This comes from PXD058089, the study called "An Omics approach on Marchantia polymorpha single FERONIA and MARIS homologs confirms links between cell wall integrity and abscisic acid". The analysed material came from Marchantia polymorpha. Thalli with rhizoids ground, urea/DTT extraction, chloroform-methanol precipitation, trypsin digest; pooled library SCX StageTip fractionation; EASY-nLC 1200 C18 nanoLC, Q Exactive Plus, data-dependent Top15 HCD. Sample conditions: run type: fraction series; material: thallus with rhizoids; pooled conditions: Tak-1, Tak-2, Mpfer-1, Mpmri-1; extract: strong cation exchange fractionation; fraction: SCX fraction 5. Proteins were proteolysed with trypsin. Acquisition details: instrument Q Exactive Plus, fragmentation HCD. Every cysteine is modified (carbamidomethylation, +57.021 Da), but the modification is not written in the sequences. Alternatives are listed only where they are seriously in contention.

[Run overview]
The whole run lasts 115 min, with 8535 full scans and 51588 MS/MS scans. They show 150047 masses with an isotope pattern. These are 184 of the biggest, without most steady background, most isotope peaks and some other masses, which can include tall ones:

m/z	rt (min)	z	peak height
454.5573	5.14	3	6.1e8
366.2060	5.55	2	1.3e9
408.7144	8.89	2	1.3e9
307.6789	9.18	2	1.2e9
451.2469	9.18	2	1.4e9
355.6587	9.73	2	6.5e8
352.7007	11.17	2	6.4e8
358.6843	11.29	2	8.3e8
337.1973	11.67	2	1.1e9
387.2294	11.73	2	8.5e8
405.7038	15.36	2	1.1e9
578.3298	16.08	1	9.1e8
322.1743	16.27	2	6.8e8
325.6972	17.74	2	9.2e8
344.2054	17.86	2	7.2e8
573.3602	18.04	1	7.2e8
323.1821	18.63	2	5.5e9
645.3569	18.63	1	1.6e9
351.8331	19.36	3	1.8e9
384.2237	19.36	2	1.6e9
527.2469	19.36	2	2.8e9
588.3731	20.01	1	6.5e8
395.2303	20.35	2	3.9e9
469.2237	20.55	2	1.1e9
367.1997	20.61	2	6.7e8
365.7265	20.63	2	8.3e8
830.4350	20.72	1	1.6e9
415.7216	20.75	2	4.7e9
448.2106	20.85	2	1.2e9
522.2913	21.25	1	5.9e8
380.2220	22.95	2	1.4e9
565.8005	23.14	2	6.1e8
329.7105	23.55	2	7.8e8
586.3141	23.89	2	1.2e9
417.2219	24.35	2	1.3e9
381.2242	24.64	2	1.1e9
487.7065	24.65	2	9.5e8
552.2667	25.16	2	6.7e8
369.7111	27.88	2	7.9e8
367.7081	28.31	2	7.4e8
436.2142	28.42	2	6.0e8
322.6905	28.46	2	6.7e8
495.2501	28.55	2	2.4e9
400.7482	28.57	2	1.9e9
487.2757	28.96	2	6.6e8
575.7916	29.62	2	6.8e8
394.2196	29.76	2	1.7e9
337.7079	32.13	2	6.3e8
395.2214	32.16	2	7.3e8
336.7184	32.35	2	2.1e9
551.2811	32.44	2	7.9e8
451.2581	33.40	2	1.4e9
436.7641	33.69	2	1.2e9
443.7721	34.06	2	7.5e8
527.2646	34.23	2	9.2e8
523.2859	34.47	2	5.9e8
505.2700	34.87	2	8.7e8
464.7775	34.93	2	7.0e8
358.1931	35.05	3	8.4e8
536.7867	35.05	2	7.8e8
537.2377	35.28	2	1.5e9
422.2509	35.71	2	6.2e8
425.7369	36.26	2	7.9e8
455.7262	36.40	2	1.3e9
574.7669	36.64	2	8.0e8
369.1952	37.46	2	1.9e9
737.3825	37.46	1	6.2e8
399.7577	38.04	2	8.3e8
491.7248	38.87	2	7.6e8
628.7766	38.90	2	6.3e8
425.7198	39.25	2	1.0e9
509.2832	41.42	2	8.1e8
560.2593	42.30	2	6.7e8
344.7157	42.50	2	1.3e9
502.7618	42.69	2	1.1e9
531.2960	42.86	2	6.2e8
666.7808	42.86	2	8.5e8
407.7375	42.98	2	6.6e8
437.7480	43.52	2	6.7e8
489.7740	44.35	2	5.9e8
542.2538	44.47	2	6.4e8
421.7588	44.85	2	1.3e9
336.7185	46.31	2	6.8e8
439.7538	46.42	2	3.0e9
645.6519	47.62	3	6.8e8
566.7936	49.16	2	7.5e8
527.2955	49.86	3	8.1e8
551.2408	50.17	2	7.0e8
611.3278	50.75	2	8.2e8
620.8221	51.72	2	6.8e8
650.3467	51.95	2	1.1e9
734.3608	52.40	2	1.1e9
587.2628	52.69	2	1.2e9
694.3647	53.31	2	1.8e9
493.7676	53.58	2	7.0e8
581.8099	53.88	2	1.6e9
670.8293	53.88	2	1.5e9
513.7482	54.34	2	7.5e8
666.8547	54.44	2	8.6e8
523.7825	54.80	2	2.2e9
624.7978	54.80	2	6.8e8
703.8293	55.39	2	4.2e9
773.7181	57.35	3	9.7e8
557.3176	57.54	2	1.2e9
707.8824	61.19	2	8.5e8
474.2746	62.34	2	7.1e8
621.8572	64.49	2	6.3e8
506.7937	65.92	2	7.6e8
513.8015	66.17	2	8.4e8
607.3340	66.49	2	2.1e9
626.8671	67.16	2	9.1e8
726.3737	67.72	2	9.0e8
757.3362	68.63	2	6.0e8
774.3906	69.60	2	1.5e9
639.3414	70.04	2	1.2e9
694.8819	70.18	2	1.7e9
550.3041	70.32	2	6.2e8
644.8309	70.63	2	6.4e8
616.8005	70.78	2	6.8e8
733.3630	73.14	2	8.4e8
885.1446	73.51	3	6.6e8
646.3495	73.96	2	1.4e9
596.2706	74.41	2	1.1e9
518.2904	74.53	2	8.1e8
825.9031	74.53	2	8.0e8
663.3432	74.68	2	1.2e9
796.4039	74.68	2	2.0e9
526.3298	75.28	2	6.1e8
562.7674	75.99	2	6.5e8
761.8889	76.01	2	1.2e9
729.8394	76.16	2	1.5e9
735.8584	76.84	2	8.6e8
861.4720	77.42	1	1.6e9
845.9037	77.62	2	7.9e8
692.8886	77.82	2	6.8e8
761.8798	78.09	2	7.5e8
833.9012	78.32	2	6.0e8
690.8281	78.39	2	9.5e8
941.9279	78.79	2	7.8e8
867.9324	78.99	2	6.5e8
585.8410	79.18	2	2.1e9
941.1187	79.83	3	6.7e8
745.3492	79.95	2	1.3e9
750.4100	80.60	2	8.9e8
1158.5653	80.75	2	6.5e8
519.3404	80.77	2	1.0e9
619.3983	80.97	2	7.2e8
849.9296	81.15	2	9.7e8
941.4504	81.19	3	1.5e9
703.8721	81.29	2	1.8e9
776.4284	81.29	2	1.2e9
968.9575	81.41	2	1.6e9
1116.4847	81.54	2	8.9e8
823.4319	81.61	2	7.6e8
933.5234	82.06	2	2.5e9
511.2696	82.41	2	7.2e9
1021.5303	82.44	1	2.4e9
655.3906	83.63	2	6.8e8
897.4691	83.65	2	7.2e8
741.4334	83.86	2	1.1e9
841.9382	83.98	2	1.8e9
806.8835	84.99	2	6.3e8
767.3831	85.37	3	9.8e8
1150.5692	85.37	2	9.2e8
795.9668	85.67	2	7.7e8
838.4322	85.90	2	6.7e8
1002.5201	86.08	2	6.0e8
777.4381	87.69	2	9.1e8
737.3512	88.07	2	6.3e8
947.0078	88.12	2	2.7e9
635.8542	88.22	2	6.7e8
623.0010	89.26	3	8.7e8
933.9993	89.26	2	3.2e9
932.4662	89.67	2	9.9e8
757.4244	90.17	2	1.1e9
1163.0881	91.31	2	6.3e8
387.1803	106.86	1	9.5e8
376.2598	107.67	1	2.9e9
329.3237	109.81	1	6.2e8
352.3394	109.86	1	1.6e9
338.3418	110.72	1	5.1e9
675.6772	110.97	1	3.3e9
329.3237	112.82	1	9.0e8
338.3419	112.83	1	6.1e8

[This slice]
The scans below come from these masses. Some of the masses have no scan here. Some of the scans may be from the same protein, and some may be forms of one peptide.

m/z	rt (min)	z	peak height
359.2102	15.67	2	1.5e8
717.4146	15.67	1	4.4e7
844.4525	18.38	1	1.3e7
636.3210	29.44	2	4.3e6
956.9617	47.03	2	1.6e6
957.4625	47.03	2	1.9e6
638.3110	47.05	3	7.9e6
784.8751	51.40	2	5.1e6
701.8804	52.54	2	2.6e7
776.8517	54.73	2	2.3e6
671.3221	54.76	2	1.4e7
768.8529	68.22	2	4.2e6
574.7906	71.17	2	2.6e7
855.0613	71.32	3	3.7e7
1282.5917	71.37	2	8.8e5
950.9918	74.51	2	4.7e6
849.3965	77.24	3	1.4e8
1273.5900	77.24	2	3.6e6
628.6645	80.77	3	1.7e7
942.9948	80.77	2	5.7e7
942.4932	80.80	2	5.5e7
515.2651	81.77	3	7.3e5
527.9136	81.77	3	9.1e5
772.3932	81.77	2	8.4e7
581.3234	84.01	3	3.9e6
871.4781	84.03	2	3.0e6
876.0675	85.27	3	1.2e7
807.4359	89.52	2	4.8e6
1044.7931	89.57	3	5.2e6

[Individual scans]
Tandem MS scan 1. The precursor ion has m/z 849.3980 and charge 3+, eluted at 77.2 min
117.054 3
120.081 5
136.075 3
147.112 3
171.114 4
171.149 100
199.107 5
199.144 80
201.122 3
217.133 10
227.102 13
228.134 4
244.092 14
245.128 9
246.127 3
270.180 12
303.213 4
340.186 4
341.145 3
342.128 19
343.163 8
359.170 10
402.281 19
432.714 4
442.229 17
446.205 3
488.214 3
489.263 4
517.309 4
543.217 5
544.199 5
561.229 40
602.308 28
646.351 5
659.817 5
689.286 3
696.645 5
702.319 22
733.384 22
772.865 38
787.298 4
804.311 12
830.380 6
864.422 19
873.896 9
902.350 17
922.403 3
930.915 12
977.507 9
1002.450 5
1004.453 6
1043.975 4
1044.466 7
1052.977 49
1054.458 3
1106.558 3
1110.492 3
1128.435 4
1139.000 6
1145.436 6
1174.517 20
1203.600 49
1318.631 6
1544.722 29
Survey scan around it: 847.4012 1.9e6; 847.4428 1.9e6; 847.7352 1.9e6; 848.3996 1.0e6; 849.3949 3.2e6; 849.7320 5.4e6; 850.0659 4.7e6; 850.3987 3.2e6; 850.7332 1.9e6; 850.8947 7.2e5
Matched peaks: 171.15 a2 | 199.14 b2 | 1203.60 y10 | 1052.98 y18^2+ | 561.23 internal PFNSD | 772.87 y13^2+ | 1544.72 y13 | 602.31 y10^2+ | 733.38 y6 | 1174.52 y21^2+ | 864.42 y7 | 342.13 internal DPE | 402.28 y3 | 442.23 b5 | 244.09 internal AGD | 227.10 internal PE | 930.92 y16^2+ | 270.18 b3 | 359.17 internal PFN | 217.13 internal PF-CO | 977.51 y8 | 245.13 internal PF | 873.90 y15^2+ | 343.16 internal VAGD | 1044.47 y18-NH3^2+ | 1139.00 y20^2+ | 1004.45 y17^2+ | 830.38 y14^2+ | 1318.63 y11 | 646.35 y5 | 199.11 internal PE-CO | 1002.45 b10 | 659.82 y11^2+ | 120.08 immonium F | 517.31 y4 | 171.11 internal VA | 303.21 y2 | 228.13 internal VAG | 340.19 internal PEL | 1043.98 y18-H2O^2+ | 432.71 y7^2+ | 446.21 internal PFNS | 1106.56 y9 | 1110.49 y19^2+ | 147.11 y1 | 922.40 y16-NH3^2+ | 341.15 internal AGDP
ID: VVAGDPFNSDPEDPELMSEDVRK (0.99)

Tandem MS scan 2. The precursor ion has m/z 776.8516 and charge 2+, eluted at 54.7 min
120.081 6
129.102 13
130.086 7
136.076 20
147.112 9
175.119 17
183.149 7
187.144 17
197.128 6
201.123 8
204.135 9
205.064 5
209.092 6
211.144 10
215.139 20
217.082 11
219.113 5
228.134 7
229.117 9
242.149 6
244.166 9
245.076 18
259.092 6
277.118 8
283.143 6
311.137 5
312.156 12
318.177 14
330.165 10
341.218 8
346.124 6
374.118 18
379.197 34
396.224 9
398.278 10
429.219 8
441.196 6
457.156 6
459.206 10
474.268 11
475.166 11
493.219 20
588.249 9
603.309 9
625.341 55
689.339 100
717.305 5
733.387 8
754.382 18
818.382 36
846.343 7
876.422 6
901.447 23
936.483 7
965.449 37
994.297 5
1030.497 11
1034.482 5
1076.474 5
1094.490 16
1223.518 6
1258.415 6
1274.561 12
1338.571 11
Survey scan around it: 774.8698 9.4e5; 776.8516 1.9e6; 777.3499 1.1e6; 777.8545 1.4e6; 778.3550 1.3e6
Matched peaks: 689.34 y6 | 625.34 y6-CH4SO | 965.45 y8 | 818.38 y7 | 901.45 y8-CH4SO | 215.14 b2 | 493.22 y4 | 374.12 internal DEE | 754.38 y7-CH4SO | 245.08 internal DE | 187.14 a2 | 175.12 y1 | 1094.49 y9 | 1274.56 y11-CH4SO | 312.16 b3-H2O | 1338.57 y11 | 217.08 internal TD | 1030.50 y9-CH4SO | 475.17 internal TDEE | 330.17 b3 | 459.21 b4 | 588.25 b5 | 277.12 internal EF | 429.22 y4-CH4SO | 846.34 b7-H2O | 346.12 internal TDE | 120.08 immonium F | 259.09 internal EE | 197.13 b2-H2O | 441.20 b4-H2O | 717.31 b6-H2O | 1076.47 y9-H2O
ID: LTDEEFEPVGNM[+15.9949]R (0.99)

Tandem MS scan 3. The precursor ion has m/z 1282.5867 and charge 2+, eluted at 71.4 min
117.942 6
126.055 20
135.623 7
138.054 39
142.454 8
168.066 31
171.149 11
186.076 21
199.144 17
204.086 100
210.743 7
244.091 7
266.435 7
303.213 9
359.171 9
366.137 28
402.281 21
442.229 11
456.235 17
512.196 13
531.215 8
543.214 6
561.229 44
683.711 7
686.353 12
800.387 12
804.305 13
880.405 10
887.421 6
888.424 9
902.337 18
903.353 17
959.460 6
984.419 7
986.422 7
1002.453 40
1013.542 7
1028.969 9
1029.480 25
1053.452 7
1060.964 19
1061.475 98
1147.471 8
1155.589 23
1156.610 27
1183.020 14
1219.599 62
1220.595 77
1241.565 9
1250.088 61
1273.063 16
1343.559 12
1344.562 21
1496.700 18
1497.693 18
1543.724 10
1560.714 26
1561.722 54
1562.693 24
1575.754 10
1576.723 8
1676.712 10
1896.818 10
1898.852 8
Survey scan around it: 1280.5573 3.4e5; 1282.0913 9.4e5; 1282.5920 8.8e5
Matched peaks: 1061.48 y18^2+ iso1 | 1220.60 y10 iso1 | 1219.60 y10 | 1561.72 y13 iso1 | 561.23 internal PFNSD | 1002.45 b10 | 1560.71 y13 | 1155.59 y10-CH4SO | 1344.56 b13 iso1 | 402.28 y3 | 1060.96 y18^2+ | 199.14 b2 | 1273.06 precursor-NH3^2+ | 1343.56 b13 | 686.35 b7 | 800.39 b8 | 171.15 a2 | 442.23 b5 | 1543.72 y13-NH3 | 880.41 y7 | 359.17 internal PFN | 888.42 b9 iso1 | 303.21 y2 | 1028.97 y18-CH4SO^2+ | 244.09 internal AGD | 887.42 b9
ID: VVAGDPFNSDPEDPELM[+15.9949]SEDVRK as its M+2 isotope (0.90)

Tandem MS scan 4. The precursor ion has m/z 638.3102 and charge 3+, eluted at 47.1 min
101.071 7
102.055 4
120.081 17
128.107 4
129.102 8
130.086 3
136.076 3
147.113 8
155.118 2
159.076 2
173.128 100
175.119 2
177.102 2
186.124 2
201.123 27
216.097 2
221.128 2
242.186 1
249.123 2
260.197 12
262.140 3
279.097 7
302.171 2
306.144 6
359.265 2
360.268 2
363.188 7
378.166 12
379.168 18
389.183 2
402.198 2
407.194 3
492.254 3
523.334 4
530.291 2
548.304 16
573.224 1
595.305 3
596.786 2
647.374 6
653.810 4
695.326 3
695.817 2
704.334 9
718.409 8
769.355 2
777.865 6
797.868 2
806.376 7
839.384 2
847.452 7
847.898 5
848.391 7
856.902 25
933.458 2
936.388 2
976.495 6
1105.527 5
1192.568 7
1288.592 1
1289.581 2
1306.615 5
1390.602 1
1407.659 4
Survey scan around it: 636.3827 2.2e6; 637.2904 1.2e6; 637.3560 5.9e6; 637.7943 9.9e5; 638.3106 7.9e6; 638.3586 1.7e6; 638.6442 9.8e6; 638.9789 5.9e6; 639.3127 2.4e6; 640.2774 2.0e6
Matched peaks: 173.13 a2 | 201.12 b2 | 856.90 y16^2+ | 120.08 immonium F | 548.30 y5 | 704.33 y13^2+ | 129.10 y1-H2O | 718.41 y7 | 147.11 y1 | 363.19 y3 | 806.38 y15^2+ | 1192.57 y11 | 848.39 y16-NH3^2+ | 847.45 y8 | 306.14 internal TGF | 976.50 y9 | 647.37 y6 | 777.87 y14^2+ | 1306.62 y12 | 847.90 y16-H2O^2+ | 1105.53 y10 | 102.06 immonium E | 653.81 y12^2+ | 1407.66 y13 | 407.19 internal TGFT | 130.09 y1-NH3 | 262.14 y2 | 695.33 y13-H2O^2+ | 249.12 internal FT | 596.79 y11^2+ | 302.17 b3 | 216.10 internal TN | 159.08 internal TG | 221.13 internal FT-CO | 402.20 internal GKTD | 695.82 y13-NH3^2+ | 186.12 internal GK | 797.87 y15-NH3^2+ | 1289.58 y12-NH3 | 530.29 y5-H2O | 769.36 y14-NH3^2+ | 1288.59 y12-H2O
ID: TVTGFTNSEEEAVGKTDK (0.99)

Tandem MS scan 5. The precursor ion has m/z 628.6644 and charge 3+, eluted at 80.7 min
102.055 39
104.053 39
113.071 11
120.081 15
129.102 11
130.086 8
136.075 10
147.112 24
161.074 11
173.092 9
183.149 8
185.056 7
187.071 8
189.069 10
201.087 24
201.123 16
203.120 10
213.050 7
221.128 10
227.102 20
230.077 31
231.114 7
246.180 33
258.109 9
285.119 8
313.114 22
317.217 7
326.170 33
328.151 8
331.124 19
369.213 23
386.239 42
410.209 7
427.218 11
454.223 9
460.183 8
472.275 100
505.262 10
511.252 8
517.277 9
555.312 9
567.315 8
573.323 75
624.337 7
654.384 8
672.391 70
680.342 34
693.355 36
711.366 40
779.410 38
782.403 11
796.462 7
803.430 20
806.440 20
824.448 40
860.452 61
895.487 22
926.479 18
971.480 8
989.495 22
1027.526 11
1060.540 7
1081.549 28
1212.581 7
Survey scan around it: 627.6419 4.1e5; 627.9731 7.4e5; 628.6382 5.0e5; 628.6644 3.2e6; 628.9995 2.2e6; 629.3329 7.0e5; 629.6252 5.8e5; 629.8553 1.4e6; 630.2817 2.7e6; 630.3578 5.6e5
Matched peaks: 472.28 y4 | 573.32 y5 | 672.39 y6 | 860.45 y8 | 824.45 b8 | 711.37 b7 | 102.06 immonium E | 104.05 immonium M | 693.36 b7-H2O | 246.18 y2 | 326.17 internal PLD | 1081.55 b11 | 147.11 y1 | 201.09 internal AE | 895.49 b9 | 989.50 y9 | 806.44 b8-H2O | 803.43 y7 | 227.10 internal PE | 201.12 internal SL | 427.22 internal VTPE | 129.10 y1-H2O | 161.07 internal GM-CO | 189.07 internal GM | 203.12 internal MV-CO | 173.09 internal AE-CO | 258.11 internal AEG | 555.31 y5-H2O | 971.48 y9-H2O | 328.15 internal TPE | 187.07 internal EG | 567.32 b5 | 130.09 y1-NH3 | 511.25 internal PLDQG | 654.38 y6-H2O | 183.15 a2 | 231.11 internal MV | 624.34 b6 | 1060.54 y10 | 1212.58 b12
ID: IPLDQGSLAEGMVTPEVK (0.98)

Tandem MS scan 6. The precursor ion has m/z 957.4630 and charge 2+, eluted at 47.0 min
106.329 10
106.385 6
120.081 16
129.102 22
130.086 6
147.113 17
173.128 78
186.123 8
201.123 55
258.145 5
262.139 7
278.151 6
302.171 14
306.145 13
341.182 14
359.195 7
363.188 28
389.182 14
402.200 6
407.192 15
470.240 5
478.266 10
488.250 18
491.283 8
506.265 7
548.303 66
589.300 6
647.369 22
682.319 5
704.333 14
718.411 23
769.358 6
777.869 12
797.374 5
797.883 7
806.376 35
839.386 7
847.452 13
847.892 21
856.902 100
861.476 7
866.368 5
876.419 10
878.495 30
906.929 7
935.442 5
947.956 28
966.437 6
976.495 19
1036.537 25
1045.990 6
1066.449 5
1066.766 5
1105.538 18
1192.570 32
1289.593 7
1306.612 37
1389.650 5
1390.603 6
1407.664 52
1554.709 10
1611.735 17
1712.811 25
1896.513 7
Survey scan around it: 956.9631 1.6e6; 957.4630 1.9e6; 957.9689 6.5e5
Matched peaks: 856.90 y16^2+ | 173.13 a2 | 548.30 y5 | 201.12 b2 | 1407.66 y13 | 1306.61 y12 | 806.38 y15^2+ | 1192.57 y11 | 947.96 precursor-H2O^2+ | 363.19 y3 | 1712.81 y16 | 718.41 y7 | 647.37 y6 | 129.10 y1-H2O | 847.89 y16-H2O^2+ | 976.50 y9 | 1105.54 y10 | 488.25 b5-H2O | 147.11 y1 | 1611.74 y15 | 120.08 immonium F | 407.19 internal TGFT | 302.17 b3 | 341.18 b4-H2O | 704.33 y13^2+ | 306.15 internal TGF | 847.45 y8 | 777.87 y14^2+ | 1554.71 y14 | 478.27 a5 | 491.28 y4 | 186.12 internal GK | 506.27 b5 | 1289.59 y12-NH3 | 262.14 y2 | 359.20 b4 | 769.36 y14-NH3^2+ | 402.20 internal GKTD | 589.30 b6-H2O | 130.09 y1-NH3 | 1389.65 y13-H2O | 797.37 y15-H2O^2+ | 258.15 internal VTG
ID: TVTGFTNSEEEAVGKTDK as its M+1 isotope (0.99)

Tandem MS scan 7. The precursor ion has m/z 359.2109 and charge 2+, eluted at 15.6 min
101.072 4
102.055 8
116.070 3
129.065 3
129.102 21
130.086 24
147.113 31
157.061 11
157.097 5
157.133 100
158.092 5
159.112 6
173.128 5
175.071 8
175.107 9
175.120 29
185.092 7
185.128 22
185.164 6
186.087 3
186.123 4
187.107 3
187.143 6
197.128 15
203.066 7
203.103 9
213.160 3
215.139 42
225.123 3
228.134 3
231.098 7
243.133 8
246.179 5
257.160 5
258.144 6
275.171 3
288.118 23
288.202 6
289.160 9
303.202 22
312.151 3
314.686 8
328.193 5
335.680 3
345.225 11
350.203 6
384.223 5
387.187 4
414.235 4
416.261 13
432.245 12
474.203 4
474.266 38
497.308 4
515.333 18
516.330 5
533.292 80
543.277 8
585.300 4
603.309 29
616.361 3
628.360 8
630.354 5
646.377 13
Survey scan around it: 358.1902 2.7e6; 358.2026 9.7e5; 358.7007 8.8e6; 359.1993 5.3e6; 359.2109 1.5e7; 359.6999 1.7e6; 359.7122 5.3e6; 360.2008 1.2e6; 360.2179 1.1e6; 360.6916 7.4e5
Matched peaks: 157.13 a2 | 533.29 y5 | 215.14 internal LT | 147.11 y1 | 130.09 y1-NH3 | 288.12 internal TEG | 303.20 y3 | 185.13 b2 | 129.10 y1-H2O | 197.13 internal LT-H2O | 646.38 y6 | 432.25 y4 | 203.10 internal TE-CO | 628.36 y6-H2O | 314.69 y6-H2O^2+ | 102.06 immonium E | 231.10 internal TE | 350.20 precursor-H2O^2+ | 258.14 y5-H2O^2+ | 187.14 internal LT-CO | 157.10 internal GV | 246.18 y2 | 387.19 internal TEGV | 414.24 y4-H2O
ID: ALTEGVK (0.99)

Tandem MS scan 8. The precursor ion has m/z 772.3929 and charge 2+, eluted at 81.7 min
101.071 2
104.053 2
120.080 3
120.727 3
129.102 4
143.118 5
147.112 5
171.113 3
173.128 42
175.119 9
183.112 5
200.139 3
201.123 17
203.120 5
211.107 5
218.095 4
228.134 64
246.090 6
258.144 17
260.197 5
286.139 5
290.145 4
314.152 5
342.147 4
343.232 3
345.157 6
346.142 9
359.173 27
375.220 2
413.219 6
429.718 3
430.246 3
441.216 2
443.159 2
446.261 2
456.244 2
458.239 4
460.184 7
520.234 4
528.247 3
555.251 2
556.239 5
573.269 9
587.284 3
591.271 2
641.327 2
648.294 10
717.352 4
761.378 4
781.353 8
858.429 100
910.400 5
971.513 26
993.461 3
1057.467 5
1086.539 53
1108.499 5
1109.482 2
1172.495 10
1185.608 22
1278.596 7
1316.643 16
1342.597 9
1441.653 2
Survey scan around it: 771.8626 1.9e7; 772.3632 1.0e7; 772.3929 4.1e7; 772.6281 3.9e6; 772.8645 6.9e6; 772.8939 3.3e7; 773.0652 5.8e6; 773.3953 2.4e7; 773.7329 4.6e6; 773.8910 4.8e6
Matched peaks: 858.43 y8 | 228.13 b2 | 1086.54 y10 | 359.17 b3 | 971.51 y9 | 1185.61 y11 | 1316.64 y12 | 648.29 y6 | 573.27 b5 | 346.14 internal MVD | 175.12 y1 | 460.18 internal NMVD | 246.09 internal NM | 345.16 internal NMV | 143.12 internal LG-CO | 211.11 b2-NH3 | 556.24 b5-NH3 | 761.38 y7 | 458.24 b4 | 520.23 y4 | 290.15 y2 | 342.15 b3-NH3 | 218.10 internal NM-CO | 430.25 a4 | 200.14 a2 | 429.72 y8^2+ | 171.11 internal LG | 591.27 y5 | 441.22 b4-NH3 | 104.05 immonium M
ID: INMVDLPLGATEDR (0.99)
Likely co-fragmented peptide: TVGLDFEGM[+15.9949]MADIK, 2+, precursor 771.86. Ions: 147.11 y1 | 201.12 b2 | 258.14 b3 | 260.20 y2 | 375.22 y3 | 446.26 y4 | 781.35 y7 | 910.40 y8 | 1057.47 y9 | 1172.50 y10 | 1342.60 y12

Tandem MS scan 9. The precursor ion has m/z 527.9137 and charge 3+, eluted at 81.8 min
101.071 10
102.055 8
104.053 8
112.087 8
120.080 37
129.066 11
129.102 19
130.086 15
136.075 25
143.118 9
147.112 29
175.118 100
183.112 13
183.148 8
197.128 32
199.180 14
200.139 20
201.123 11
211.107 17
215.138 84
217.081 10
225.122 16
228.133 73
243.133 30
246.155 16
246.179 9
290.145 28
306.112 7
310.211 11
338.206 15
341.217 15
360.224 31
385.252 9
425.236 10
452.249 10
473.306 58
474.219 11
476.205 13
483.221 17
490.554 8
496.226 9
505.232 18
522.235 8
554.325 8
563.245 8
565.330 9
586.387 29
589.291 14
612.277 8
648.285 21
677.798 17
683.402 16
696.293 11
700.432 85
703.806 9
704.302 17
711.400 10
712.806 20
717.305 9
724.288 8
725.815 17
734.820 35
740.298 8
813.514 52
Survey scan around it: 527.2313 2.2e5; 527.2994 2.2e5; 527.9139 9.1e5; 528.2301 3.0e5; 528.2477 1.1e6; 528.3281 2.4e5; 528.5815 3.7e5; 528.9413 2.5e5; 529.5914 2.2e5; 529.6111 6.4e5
Compared with scan 8, this peptide measures about 37.95 Da heavier. The peaks in common include scan 8's b2, y1, y2 and y6.
Matched peaks: 175.12 y1 | 228.13 b2 | 734.82 y13^2+ | 290.15 y2 | 648.29 y6 | 200.14 a2 | 725.82 y13-H2O^2+ | 677.80 y12^2+ | 211.11 b2-NH3 | 522.24 precursor-NH3^3+ | 612.28 y11^2+ | 112.09 immonium R-NH3 | 102.06 immonium E | 104.05 immonium M | 724.29 b6
ID: INMVDLPLGATEDR + a calcium ion in place of two protons (+37.947 Da) (site open) (0.90)

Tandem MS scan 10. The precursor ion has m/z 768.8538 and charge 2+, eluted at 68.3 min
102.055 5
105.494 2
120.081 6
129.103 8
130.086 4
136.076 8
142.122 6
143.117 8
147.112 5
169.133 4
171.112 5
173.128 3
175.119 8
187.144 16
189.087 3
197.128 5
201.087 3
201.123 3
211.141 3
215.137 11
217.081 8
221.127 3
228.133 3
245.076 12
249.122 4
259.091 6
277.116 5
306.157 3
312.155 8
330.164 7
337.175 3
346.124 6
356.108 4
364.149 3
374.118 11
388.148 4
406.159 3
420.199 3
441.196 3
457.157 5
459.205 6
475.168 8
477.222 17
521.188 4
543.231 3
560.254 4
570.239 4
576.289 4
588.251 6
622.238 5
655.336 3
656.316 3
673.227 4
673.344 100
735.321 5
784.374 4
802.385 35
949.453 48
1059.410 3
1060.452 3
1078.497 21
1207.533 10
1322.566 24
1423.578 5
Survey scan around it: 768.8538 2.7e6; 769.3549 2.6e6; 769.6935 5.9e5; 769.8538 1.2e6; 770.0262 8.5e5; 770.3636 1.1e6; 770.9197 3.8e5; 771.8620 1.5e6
Relative to scan 2, this peptide measures about 16.00 Da lighter. Shared peaks include scan 2's b2, b3, b4, b5 and y1. Moved by the same mass: scan 2's y4 to 477.22, y6 to 673.34, y7 to 802.39, y8 to 949.45, y9 to 1078.50.
Matched peaks: 673.34 y6 | 949.45 y8 | 802.39 y7 | 1322.57 y11 | 1078.50 y9 | 477.22 y4 | 187.14 a2 | 245.08 internal DE | 215.14 b2 | 374.12 internal DEE | 1207.53 y10 | 312.16 b3-H2O | 175.12 y1 | 475.17 internal TDEE | 217.08 internal TD | 330.16 b3 | 459.21 b4 | 120.08 immonium F | 588.25 b5 | 259.09 internal EE | 346.12 internal TDE | 197.13 b2-H2O | 735.32 b6 | 277.12 internal EF | 102.06 immonium E | 249.12 internal EF-CO | 570.24 b5-H2O | 784.37 y7-H2O | 576.29 y5 | 521.19 internal DEEF | 560.25 a5 | 388.15 internal EEF-H2O | 356.11 internal DEE-H2O | 337.18 y6^2+ | 306.16 y2 | 406.16 internal EEF | 656.32 y6-NH3 | 420.20 y3 | 441.20 b4-H2O | 189.09 internal TD-CO
ID: LTDEEFEPVGNMR (0.99)

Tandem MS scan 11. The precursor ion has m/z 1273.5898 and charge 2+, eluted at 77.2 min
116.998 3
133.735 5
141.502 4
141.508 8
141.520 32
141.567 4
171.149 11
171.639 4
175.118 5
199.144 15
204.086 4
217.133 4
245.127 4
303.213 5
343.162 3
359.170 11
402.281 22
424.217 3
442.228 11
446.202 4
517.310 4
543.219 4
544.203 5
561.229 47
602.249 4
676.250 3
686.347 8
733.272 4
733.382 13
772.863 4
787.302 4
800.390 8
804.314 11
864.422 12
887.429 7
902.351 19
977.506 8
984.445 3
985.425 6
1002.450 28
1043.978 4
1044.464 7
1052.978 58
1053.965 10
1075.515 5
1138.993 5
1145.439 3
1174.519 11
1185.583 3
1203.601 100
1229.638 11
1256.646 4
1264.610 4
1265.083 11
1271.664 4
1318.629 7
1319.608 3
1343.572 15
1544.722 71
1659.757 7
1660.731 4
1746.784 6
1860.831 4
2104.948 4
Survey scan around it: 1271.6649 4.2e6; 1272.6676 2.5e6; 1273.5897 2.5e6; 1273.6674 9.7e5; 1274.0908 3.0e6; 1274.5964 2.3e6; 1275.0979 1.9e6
The same neutral mass as scan 1, at another charge and at about the same time. Shared peaks include scan 1's y8, y10, y11, y13, y13^2+, y18^2+, y20^2+ and y21^2+.
Matched peaks: 1203.60 y10 | 1544.72 y13 | 1052.98 y18^2+ | 561.23 internal PFNSD | 1002.45 b10 | 402.28 y3 | 1343.57 b13 | 199.14 b2 | 733.38 y6 | 864.42 y7 | 171.15 a2 | 1265.08 precursor-NH3^2+ | 442.23 b5 | 1174.52 y21^2+ | 359.17 internal PFN | 686.35 b7 | 977.51 y8 | 800.39 b8 | 1318.63 y11 | 1659.76 y14 | 887.43 b9 | 1044.46 y18-NH3^2+ | 1746.78 y15 | 985.43 b10-NH3 | 303.21 y2 | 1138.99 y20^2+ | 446.20 internal PFNS | 245.13 internal PF | 217.13 internal PF-CO | 1860.83 y16 | 517.31 y4 | 2104.95 y18 | 772.86 y13^2+ | 1043.98 y18-H2O^2+ | 984.45 b10-H2O | 1185.58 y10-H2O | 424.22 b5-H2O | 343.16 internal VAGD
ID: VVAGDPFNSDPEDPELMSEDVRK (0.99)

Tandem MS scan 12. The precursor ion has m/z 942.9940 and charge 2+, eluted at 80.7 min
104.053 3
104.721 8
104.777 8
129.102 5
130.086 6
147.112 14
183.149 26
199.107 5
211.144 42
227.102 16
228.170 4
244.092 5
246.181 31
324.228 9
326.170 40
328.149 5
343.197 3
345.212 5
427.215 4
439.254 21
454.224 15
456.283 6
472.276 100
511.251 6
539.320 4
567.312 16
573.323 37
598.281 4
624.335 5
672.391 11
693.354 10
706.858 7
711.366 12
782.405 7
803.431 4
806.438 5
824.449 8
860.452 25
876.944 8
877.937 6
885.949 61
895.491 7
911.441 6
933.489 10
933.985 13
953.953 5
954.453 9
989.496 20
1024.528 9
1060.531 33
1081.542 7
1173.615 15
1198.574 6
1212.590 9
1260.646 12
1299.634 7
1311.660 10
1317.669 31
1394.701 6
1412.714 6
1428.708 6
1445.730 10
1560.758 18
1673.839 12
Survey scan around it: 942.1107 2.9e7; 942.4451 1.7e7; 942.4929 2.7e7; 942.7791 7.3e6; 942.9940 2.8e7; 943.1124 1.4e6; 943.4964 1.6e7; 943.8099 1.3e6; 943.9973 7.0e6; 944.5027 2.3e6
Matched peaks: 472.28 y4 | 885.95 y17^2+ | 211.14 b2 | 326.17 internal PLD | 573.32 y5 | 1060.53 y10 | 1317.67 y13 | 246.18 y2 | 183.15 a2 | 860.45 y8 | 439.25 b4 | 989.50 y9 | 1560.76 y15 | 567.31 b5 | 227.10 internal PE | 1173.62 y11 | 147.11 y1 | 933.99 precursor-NH3^2+ | 711.37 b7 | 1673.84 y16 | 1260.65 y12 | 672.39 y6 | 1445.73 y14 | 693.35 b7-H2O | 1311.66 b13 | 933.49 precursor-H2O^2+ | 1024.53 b10 | 324.23 b3 | 1212.59 b12 | 876.94 y17-H2O^2+ | 824.45 b8 | 1081.54 b11 | 895.49 b9 | 1412.71 b14 | 511.25 internal PLDQG | 1428.71 y14-NH3 | 130.09 y1-NH3 | 1394.70 b14-H2O | 199.11 internal TP | 328.15 internal TPE | 624.34 b6 | 129.10 y1-H2O | 244.09 internal DQ | 806.44 b8-H2O | 598.28 internal PLDQGS | 803.43 y7 | 228.17 y2-H2O | 539.32 a5 | 427.22 internal VTPE | 104.05 immonium M
ID: IPLDQGSLAEGMVTPEVK as its M+1 isotope (0.99)

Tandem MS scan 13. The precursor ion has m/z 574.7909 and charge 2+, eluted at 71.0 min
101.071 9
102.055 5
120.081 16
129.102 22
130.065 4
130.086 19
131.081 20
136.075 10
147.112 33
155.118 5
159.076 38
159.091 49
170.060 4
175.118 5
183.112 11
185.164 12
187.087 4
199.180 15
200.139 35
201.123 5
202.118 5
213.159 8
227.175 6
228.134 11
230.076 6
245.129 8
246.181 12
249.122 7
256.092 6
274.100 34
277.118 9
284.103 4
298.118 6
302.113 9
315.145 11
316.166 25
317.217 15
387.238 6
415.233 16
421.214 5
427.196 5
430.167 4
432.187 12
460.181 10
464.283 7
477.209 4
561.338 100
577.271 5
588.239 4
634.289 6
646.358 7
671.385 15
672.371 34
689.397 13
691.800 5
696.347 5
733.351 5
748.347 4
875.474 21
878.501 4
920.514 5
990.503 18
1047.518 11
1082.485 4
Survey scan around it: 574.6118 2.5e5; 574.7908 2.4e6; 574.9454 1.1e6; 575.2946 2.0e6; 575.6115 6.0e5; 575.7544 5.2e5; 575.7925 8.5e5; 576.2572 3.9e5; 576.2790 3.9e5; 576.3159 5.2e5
Matched peaks: 561.34 y5 | 159.09 immonium W | 159.08 b2 | 672.37 y6-NH3 | 274.10 b3 | 147.11 y1 | 316.17 internal PFA | 129.10 y1-H2O | 875.47 y7 | 131.08 a2 | 130.09 y1-NH3 | 990.50 y8 | 120.08 immonium F | 415.23 internal PFAV | 317.22 y3 | 689.40 y6 | 432.19 a4 | 246.18 y2 | 315.15 internal WQ | 1047.52 y9 | 460.18 b4 | 101.07 immonium Q | 302.11 internal DW | 245.13 internal PF | 464.28 y4 | 256.09 b3-H2O | 588.24 b5
ID: TGDWQPFAVK (0.99)

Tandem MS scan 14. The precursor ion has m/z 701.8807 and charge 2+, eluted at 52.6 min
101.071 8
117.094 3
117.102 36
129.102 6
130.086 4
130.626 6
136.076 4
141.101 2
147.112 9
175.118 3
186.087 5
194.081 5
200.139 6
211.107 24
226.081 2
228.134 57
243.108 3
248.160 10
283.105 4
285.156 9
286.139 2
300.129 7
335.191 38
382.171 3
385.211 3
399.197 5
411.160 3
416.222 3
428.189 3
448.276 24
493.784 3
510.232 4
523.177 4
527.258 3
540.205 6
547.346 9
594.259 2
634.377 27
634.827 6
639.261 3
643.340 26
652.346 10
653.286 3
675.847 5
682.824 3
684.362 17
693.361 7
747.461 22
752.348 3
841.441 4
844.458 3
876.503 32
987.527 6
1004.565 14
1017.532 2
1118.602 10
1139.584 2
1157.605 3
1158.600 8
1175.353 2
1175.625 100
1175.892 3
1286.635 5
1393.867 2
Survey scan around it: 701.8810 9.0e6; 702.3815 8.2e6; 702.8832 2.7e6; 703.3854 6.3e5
Matched peaks: 1175.63 y11 | 228.13 b2 | 335.19 y3 | 876.50 y8 | 634.38 y6 | 643.34 y12-H2O^2+ | 448.28 y4 | 211.11 b2-NH3 | 747.46 y7 | 1004.57 y9 | 652.35 y12^2+ | 248.16 y2 | 1118.60 y10 | 285.16 b3 | 547.35 y5 | 147.11 y1 | 1158.60 y11-NH3 | 101.07 immonium Q | 300.13 internal QGN | 693.36 precursor-NH3^2+ | 200.14 a2 | 129.10 y1-H2O | 987.53 y9-NH3 | 399.20 b4 | 186.09 internal QG | 130.09 y1-NH3 | 510.23 b5-NH3 | 1157.61 y11-H2O | 527.26 b5 | 243.11 internal NQ | 428.19 internal QGNQ | 382.17 b4-NH3 | 493.78 y9-H2O^2+
ID: VQGNQELSVISTK (0.99)

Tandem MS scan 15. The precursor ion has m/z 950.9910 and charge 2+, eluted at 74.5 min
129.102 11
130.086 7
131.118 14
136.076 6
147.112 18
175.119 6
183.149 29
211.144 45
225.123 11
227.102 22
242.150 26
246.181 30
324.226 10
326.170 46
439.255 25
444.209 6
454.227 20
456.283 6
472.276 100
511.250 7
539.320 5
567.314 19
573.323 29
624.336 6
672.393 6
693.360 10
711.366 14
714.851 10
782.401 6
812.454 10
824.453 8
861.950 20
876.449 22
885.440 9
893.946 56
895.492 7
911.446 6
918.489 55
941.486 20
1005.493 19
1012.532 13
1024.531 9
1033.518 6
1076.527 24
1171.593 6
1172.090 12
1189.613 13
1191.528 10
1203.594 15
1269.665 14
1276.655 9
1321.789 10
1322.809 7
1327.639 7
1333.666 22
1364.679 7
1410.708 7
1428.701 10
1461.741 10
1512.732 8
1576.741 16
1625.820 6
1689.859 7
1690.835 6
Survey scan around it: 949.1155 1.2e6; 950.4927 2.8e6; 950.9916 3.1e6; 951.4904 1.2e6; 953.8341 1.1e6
Matched peaks: 472.28 y4 | 893.95 y17^2+ | 918.49 precursor-CH4SO^2+ | 326.17 internal PLD | 211.14 b2 | 246.18 y2 | 573.32 y5 | 183.15 a2 | 439.26 b4 | 1076.53 y10 | 227.10 internal PE | 1333.67 y13 | 876.45 y8 | 941.49 precursor-H2O^2+ | 861.95 y17-CH4SO^2+ | 454.23 internal PLDQ | 567.31 b5 | 1005.49 y9 | 147.11 y1 | 1576.74 y15 | 1269.67 y13-CH4SO | 711.37 b7 | 1189.61 y11 | 1012.53 y10-CH4SO | 129.10 y1-H2O | 324.23 b3 | 693.36 b7-H2O | 1428.70 b14 | 812.45 y8-CH4SO | 1276.66 y12 | 1024.53 b10 | 885.44 y17-NH3^2+ | 824.45 b8 | 1689.86 b17-CH4SO | 511.25 internal PLDQG | 895.49 b9 | 130.09 y1-NH3 | 624.34 b6 | 672.39 y6 | 1171.59 y11-H2O | 539.32 a5
ID: IPLDQGSLAEGM[+15.9949]VTPEVK as its M+1 isotope (0.99)

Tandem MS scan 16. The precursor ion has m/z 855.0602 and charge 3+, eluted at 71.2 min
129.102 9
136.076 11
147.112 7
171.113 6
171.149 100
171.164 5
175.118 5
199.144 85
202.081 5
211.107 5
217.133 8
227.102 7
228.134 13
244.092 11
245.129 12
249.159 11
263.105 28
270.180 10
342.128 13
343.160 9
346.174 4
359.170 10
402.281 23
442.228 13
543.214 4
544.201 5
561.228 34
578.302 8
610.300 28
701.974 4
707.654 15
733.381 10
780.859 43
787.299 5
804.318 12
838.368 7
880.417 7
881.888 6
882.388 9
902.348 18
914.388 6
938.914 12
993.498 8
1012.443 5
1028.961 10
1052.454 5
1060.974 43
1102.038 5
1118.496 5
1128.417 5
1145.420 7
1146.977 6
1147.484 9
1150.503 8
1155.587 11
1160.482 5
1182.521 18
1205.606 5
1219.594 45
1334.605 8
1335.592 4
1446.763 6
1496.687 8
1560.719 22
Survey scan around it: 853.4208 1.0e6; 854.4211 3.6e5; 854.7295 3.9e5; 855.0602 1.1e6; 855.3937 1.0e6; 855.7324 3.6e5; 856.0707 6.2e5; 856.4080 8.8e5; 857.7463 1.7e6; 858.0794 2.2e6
Matched peaks: 171.15 a2 | 199.14 b2 | 1219.59 y10 | 1060.97 y18^2+ | 780.86 y13^2+ | 561.23 internal PFNSD | 610.30 y10^2+ | 402.28 y3 | 1560.72 y13 | 1182.52 y21^2+ | 228.13 internal VAG | 342.13 internal DPE | 442.23 b5 | 938.91 y16^2+ | 245.13 internal PF | 244.09 internal AGD | 270.18 b3 | 359.17 internal PFN | 733.38 y6 | 882.39 y15^2+ iso1 | 343.16 internal VAGD | 129.10 y1-H2O | 1334.61 y11 | 993.50 y8 | 578.30 y10-CH4SO^2+ | 217.13 internal PF-CO | 880.42 y7 | 838.37 y14^2+ | 227.10 internal PE | 147.11 y1 | 881.89 y15^2+ | 171.11 internal VA | 1012.44 y17^2+ | 1052.45 y18-NH3^2+ | 202.08 internal NS | 1118.50 y19^2+
ID: VVAGDPFNSDPEDPELM[+15.9949]SEDVRK as its M+1 isotope (0.99)

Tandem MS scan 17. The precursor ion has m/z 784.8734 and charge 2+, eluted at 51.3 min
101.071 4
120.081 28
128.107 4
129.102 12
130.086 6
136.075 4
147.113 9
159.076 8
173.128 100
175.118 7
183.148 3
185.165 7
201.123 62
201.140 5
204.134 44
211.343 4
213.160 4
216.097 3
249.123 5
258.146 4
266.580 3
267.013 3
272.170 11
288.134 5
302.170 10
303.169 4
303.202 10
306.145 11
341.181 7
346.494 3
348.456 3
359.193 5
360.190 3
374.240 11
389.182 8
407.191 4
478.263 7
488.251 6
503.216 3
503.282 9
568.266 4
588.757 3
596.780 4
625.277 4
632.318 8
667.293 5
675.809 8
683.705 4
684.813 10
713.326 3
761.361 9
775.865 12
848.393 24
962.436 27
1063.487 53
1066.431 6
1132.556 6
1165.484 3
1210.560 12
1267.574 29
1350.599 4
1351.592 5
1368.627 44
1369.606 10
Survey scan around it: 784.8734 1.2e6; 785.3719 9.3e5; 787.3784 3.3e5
Relative to scan 4, the neutral mass is about 344.18 Da lighter. Recurring here: that scan's b2, b3 and y1. Shifted by that mass: that scan's y5 to 204.13 (y2 here), y6 to 303.20 (y3 here), y7 to 374.24 (y4 here), y8 to 503.28 (y5 here), y9 to 632.32 (y6 here).
Matched peaks: 173.13 a2 | 201.12 b2 | 1063.49 y10 | 1368.63 y13 | 204.13 y2 | 1267.57 y12 | 120.08 immonium F | 962.44 y9 | 848.39 y8 | 1210.56 y11 | 129.10 y1-H2O | 775.87 precursor-H2O^2+ | 306.15 internal TGF | 374.24 y4 | 684.81 y13^2+ | 303.20 y3 | 302.17 b3 | 503.28 y5 | 147.11 y1 | 761.36 y7 | 675.81 y13-H2O^2+ | 159.08 internal TG | 632.32 y6 | 341.18 b4-H2O | 488.25 b5-H2O | 130.09 y1-NH3 | 359.19 b4 | 1351.59 y13-NH3 | 288.13 internal TGF-H2O | 249.12 internal FT | 625.28 y12-H2O^2+ | 407.19 internal TGFT | 596.78 y11-H2O^2+ | 1350.60 y13-H2O | 258.15 internal VTG | 216.10 internal TN
ID: TVTGFTNSEEEAVGK (0.99)

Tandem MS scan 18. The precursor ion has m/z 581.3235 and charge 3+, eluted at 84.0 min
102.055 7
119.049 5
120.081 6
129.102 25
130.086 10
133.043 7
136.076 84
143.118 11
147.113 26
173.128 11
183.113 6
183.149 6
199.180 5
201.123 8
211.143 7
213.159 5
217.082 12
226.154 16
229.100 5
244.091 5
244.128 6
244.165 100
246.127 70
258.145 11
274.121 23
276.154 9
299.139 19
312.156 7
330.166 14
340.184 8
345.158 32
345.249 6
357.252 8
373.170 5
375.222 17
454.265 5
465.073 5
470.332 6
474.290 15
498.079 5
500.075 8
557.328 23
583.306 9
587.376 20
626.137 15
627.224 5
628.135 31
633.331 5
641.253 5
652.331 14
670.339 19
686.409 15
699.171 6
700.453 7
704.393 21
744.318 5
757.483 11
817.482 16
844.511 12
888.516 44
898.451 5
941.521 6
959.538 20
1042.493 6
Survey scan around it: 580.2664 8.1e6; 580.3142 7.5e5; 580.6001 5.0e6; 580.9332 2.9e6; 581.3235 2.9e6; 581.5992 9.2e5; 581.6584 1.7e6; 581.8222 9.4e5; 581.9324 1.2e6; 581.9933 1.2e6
Matched peaks: 147.11 y1 | 129.10 y1-H2O | 587.38 y5 | 959.54 y9 | 670.34 b6 | 375.22 y3 | 474.29 y4 | 652.33 b6-H2O | 330.17 internal LES | 844.51 y8 | 258.15 y2-H2O | 757.48 y7 | 130.09 y1-NH3 | 583.31 b5 | 276.15 y2 | 340.18 internal PLE | 102.06 immonium E | 700.45 y6 | 312.16 internal LES-H2O | 1042.49 b10 | 244.13 b2 | 941.52 y9-H2O | 898.45 b8 | 454.27 b4 | 373.17 internal IDSG
ID: KDPLESIDSGLLVVEK (0.99)

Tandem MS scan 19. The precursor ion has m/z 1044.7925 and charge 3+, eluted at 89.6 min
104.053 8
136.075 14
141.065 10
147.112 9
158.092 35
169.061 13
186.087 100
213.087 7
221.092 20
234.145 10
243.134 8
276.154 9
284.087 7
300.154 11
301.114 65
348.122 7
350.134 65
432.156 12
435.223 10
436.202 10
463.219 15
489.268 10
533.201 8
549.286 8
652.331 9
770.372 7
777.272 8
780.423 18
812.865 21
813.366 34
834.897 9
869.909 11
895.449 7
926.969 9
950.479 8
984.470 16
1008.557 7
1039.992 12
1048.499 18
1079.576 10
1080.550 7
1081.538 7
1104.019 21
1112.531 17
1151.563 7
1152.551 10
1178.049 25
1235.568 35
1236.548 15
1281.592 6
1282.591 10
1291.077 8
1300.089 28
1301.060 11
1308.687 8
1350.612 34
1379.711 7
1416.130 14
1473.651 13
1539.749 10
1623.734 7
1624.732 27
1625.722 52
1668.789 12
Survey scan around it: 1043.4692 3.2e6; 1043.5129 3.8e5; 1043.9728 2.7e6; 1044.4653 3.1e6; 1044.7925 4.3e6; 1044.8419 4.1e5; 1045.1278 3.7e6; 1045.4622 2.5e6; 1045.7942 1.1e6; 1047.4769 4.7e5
Matched peaks: 186.09 b2 | 301.11 b3 | 158.09 a2 | 1235.57 y21^2+ | 1350.61 y23^2+ | 1300.09 y22^2+ | 1178.05 y20^2+ | 1104.02 y19-NH3^2+ | 1048.50 y18^2+ | 780.42 y6 | 1112.53 y19^2+ | 984.47 y17^2+ | 1416.13 y24^2+ | 136.08 immonium Y | 1473.65 y25^2+ | 169.06 b2-NH3 | 1039.99 y18-NH3^2+ | 1668.79 y14 | 432.16 b4 | 300.15 internal DAI | 489.27 y4 | 1539.75 y13 | 1079.58 y9 | 834.90 y14^2+ | 926.97 y16^2+ | 147.11 y1 | 276.15 y2 | 652.33 y5 | 777.27 b7 | 104.05 immonium M | 533.20 b5 | 1291.08 y22-H2O^2+ | 1308.69 y11 | 243.13 internal IE | 1379.71 y12 | 284.09 b3-NH3 | 895.45 y7 | 348.12 internal DMT | 770.37 y13^2+
ID: NADMTEDMQQDAIECATQALDKYNVEK as its M+1 isotope (0.99)

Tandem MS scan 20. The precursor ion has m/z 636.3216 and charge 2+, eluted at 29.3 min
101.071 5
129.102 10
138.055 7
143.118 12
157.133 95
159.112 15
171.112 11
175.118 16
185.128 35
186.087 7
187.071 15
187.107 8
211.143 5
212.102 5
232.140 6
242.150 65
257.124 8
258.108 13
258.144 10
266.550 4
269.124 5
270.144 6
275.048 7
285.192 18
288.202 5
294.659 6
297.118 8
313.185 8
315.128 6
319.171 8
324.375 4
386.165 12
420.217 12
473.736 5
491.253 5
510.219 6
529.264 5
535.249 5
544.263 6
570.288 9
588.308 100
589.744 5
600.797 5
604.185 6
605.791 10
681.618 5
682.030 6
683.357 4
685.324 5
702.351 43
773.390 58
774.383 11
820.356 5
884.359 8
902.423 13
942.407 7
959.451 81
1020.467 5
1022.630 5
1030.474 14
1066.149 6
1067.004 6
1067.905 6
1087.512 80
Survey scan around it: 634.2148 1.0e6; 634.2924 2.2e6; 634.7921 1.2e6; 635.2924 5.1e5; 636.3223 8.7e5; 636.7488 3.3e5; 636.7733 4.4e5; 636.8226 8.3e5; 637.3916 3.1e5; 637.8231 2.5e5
Matched peaks: 588.31 y6 | 157.13 a2 | 959.45 y10 | 1087.51 y12 | 242.15 b3 | 773.39 y8 | 702.35 y7 | 185.13 b2 | 285.19 a4 | 175.12 y1 | 187.07 internal GE | 1030.47 y11 | 902.42 y9 | 258.11 internal AGE | 420.22 y4 | 143.12 internal IG-CO | 171.11 internal IG | 570.29 b7 | 319.17 y3 | 313.19 b4 | 297.12 internal EAN-H2O | 186.09 internal AN | 544.26 y12^2+ | 315.13 internal EAN | 270.14 internal PAT | 232.14 y2 | 535.25 y12-H2O^2+ | 685.32 y7-NH3 | 212.10 internal NP | 491.25 y5 | 600.80 y13^2+
ID: AIGAGEANPATSGR (0.99)

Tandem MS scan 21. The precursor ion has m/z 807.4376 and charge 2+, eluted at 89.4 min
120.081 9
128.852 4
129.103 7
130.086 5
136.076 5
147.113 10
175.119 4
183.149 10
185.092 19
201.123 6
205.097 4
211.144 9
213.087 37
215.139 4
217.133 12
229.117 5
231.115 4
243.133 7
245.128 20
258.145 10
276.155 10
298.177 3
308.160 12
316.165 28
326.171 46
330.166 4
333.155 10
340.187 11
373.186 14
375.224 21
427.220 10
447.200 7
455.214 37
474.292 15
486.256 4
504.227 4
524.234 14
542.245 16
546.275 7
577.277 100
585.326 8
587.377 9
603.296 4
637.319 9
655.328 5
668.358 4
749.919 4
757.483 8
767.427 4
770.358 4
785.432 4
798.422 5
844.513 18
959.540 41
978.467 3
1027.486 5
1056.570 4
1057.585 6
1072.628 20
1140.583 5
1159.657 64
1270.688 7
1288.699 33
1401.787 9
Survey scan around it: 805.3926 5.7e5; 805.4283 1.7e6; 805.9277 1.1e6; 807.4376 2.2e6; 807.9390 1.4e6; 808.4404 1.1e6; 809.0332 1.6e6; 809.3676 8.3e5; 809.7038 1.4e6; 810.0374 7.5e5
Relative to scan 18, the neutral mass is about 128.09 Da lighter. The peaks in common include that scan's y1, y2, y3, y4, y5, y7, y8 and y9. Shifted by that mass: that scan's b4 to 326.17 (b3 here), b5 to 455.21 (b4 here), b6 to 542.25 (b5 here), b8 to 770.36 (b7 here).
Matched peaks: 1159.66 y11 | 326.17 b3 | 959.54 y9 | 455.21 b4 | 213.09 b2 | 1288.70 y12 | 375.22 y3 | 1072.63 y10 | 185.09 a2 | 844.51 y8 | 542.25 b5 | 474.29 y4 | 524.23 b5-H2O | 308.16 b3-H2O | 340.19 internal PLE | 147.11 y1 | 276.16 y2 | 183.15 internal PL-CO | 427.22 a4 | 258.15 y2-H2O | 211.14 internal PL | 587.38 y5 | 637.32 b6-H2O | 1401.79 y13 | 757.48 y7 | 1270.69 y12-H2O | 243.13 internal LE | 129.10 y1-H2O | 201.12 internal SI | 229.12 internal ID | 1027.49 b10 | 130.09 y1-NH3 | 1140.58 b11 | 798.42 precursor-H2O^2+ | 655.33 b6 | 749.92 y14^2+ | 215.14 internal LE-CO | 330.17 internal LES | 770.36 b7 | 298.18 a3
ID: DPLESIDSGLLVVEK (0.99)

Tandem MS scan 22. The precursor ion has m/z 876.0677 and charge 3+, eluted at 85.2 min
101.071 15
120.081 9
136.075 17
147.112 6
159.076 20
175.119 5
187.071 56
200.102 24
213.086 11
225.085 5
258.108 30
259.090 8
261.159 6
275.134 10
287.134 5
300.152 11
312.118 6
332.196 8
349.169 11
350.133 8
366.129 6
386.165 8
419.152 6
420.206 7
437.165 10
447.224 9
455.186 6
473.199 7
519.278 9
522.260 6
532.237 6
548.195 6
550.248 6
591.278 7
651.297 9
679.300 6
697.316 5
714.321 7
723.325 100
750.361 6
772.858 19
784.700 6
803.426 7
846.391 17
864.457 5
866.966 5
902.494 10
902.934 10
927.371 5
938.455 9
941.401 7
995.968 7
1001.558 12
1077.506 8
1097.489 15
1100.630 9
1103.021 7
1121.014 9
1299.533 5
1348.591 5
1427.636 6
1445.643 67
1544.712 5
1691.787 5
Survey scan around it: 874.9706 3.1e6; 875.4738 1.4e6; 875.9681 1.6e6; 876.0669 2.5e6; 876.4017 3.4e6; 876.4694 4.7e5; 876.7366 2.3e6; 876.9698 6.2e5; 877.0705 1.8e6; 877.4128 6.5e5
Matched peaks: 723.33 y14^2+ | 1445.64 y14 | 187.07 b2 | 258.11 b3 | 200.10 internal AQ | 159.08 a2 | 772.86 y15^2+ | 136.08 immonium Y | 846.39 y16^2+ | 101.07 immonium Q | 1097.49 y10 | 349.17 y3 | 300.15 internal DAI | 437.17 internal SYDA | 902.93 y17^2+ | 1121.01 y21^2+ | 120.08 immonium F | 519.28 y5 | 447.22 internal DAIF | 938.46 y18^2+ | 332.20 internal AIF | 386.17 b4 | 350.13 internal YDA | 1077.51 y20^2+ | 420.21 y4 | 941.40 y8 | 714.32 y14-H2O^2+ | 995.97 y19^2+ | 473.20 b5 | 147.11 y1 | 1427.64 y14-H2O | 455.19 b5-H2O | 261.16 internal IF | 366.13 internal SYD | 287.13 internal AQS | 1544.71 y15 | 1691.79 y16 | 1348.59 y13
ID: DAAQSYDAIFVPGGHGVCFDVASDK (0.99)

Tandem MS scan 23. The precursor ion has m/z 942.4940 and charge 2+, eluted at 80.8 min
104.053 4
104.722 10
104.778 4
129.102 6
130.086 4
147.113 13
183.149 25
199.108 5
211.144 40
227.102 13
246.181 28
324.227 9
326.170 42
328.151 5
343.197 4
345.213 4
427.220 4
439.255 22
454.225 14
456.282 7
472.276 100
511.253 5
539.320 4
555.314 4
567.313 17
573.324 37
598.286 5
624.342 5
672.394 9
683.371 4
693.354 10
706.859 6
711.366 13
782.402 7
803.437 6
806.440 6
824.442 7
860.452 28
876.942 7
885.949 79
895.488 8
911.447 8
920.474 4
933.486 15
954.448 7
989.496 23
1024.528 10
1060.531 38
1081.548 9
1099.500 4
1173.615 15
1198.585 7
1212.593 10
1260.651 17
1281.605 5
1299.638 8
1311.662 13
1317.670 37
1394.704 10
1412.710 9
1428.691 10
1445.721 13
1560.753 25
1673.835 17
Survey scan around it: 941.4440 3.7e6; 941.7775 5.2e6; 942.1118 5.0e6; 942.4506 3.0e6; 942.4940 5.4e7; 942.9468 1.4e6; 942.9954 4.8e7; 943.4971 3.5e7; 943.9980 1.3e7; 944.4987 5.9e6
The same neutral mass as scan 5, in a different charge state and at about the same time. Shared peaks include scan 5's y2, y4, y5, y6, y7, y8, y9 and y10.
Matched peaks: 472.28 y4 | 885.95 y17^2+ | 326.17 internal PLD | 211.14 b2 | 1060.53 y10 | 573.32 y5 | 1317.67 y13 | 860.45 y8 | 246.18 y2 | 1560.75 y15 | 183.15 a2 | 989.50 y9 | 439.26 b4 | 1260.65 y12 | 1673.84 y16 | 567.31 b5 | 933.49 precursor-H2O^2+ | 1173.62 y11 | 1311.66 b13 | 147.11 y1 | 227.10 internal PE | 1445.72 y14 | 711.37 b7 | 1212.59 b12 | 1024.53 b10 | 1428.69 y14-NH3 | 1394.70 b14-H2O | 693.35 b7-H2O | 672.39 y6 | 1081.55 b11 | 324.23 b3 | 1412.71 b14 | 895.49 b9 | 876.94 y17-H2O^2+ | 824.44 b8 | 806.44 b8-H2O | 129.10 y1-H2O | 803.44 y7 | 511.25 internal PLDQG | 199.11 internal TP | 328.15 internal TPE | 598.29 internal PLDQGS | 427.22 internal VTPE | 683.37 a7 | 130.09 y1-NH3 | 555.31 y5-H2O | 539.32 a5 | 104.05 immonium M
ID: IPLDQGSLAEGMVTPEVK (0.99)

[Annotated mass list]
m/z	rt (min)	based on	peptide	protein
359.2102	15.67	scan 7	ALTEGVK	Mg-protoporphyrin IX chelatase (A0A176VEP4)
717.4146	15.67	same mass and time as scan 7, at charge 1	ALTEGVK	Mg-protoporphyrin IX chelatase (A0A176VEP4)
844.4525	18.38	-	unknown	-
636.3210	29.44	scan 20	AIGAGEANPATSGR	SM/Sec1-family protein (A0AAF6BPN0)
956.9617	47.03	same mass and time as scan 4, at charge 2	TVTGFTNSEEEAVGKTDK	DJ-1/PfpI domain-containing protein (A0A176WR29)
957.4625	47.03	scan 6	TVTGFTNSEEEAVGKTDK as its M+1 isotope	DJ-1/PfpI domain-containing protein (A0A176WR29)
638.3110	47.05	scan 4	TVTGFTNSEEEAVGKTDK	DJ-1/PfpI domain-containing protein (A0A176WR29)
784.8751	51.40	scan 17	TVTGFTNSEEEAVGK	DJ-1/PfpI domain-containing protein (A0A176WR29)
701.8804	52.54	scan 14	VQGNQELSVISTK	Mg-protoporphyrin IX chelatase (A0A176VEP4)
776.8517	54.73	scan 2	LTDEEFEPVGNM[+15.9949]R	SM/Sec1-family protein (A0AAF6BPN0)
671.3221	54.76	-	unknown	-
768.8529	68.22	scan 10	LTDEEFEPVGNMR	SM/Sec1-family protein (A0AAF6BPN0)
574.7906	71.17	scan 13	TGDWQPFAVK	DJ-1/PfpI domain-containing protein (A0A176WR29)
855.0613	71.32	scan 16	VVAGDPFNSDPEDPELM[+15.9949]SEDVRK as its M+1 isotope	Mg-protoporphyrin IX chelatase (A0A176VEP4)
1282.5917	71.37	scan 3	VVAGDPFNSDPEDPELM[+15.9949]SEDVRK as its M+2 isotope	Mg-protoporphyrin IX chelatase (A0A176VEP4)
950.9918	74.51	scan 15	IPLDQGSLAEGM[+15.9949]VTPEVK as its M+1 isotope	DJ-1/PfpI domain-containing protein (A0A176WR29)
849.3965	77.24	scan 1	VVAGDPFNSDPEDPELMSEDVRK	Mg-protoporphyrin IX chelatase (A0A176VEP4)
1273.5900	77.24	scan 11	VVAGDPFNSDPEDPELMSEDVRK	Mg-protoporphyrin IX chelatase (A0A176VEP4)
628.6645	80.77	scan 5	IPLDQGSLAEGMVTPEVK	DJ-1/PfpI domain-containing protein (A0A176WR29)
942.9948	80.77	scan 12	IPLDQGSLAEGMVTPEVK as its M+1 isotope	DJ-1/PfpI domain-containing protein (A0A176WR29)
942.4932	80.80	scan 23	IPLDQGSLAEGMVTPEVK	DJ-1/PfpI domain-containing protein (A0A176WR29)
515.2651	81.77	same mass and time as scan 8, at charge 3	INMVDLPLGATEDR	Mg-protoporphyrin IX chelatase (A0A176VEP4)
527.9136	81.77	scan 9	INMVDLPLGATEDR plus a calcium ion in place of two protons (+37.947 Da), site not determined	Mg-protoporphyrin IX chelatase (A0A176VEP4)
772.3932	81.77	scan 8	INMVDLPLGATEDR	Mg-protoporphyrin IX chelatase (A0A176VEP4)
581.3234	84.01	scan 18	KDPLESIDSGLLVVEK	Mg-protoporphyrin IX chelatase (A0A176VEP4)
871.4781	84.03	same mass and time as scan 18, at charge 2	KDPLESIDSGLLVVEK	Mg-protoporphyrin IX chelatase (A0A176VEP4)
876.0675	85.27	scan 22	DAAQSYDAIFVPGGHGVCFDVASDK	DJ-1/PfpI domain-containing protein (A0A176WR29)
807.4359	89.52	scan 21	DPLESIDSGLLVVEK	Mg-protoporphyrin IX chelatase (A0A176VEP4)
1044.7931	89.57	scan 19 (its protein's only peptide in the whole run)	NADMTEDMQQDAIECATQALDKYNVEK as its M+1 isotope	Dynein light chain (A0A176WK95) (rests on one peptide)

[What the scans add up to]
- Scans 1, 3, 7, 8, 9, 11, 14, 16, 18 and 21: 6 peptides of Mg-protoporphyrin IX chelatase (AXG93_698s1030, A0A176VEP4). These scans cover residues 148-170, 172-198, 208-214 and 410-425 of its 438 residues.
- Scans 2, 10 and 20: 2 peptides of SM/Sec1-family protein (Mp_6g07760, A0AAF6BPN0). These scans cover residues 201-214 and 450-462 of its 643 residues.
- Scans 4, 5, 6, 12, 13, 15, 17, 22 and 23: 5 peptides of DJ-1/PfpI domain-containing protein (AXG93_2841s1030, A0A176WR29). These scans cover residues 53-70, 93-117, 159-176 and 195-204 of its 229 residues.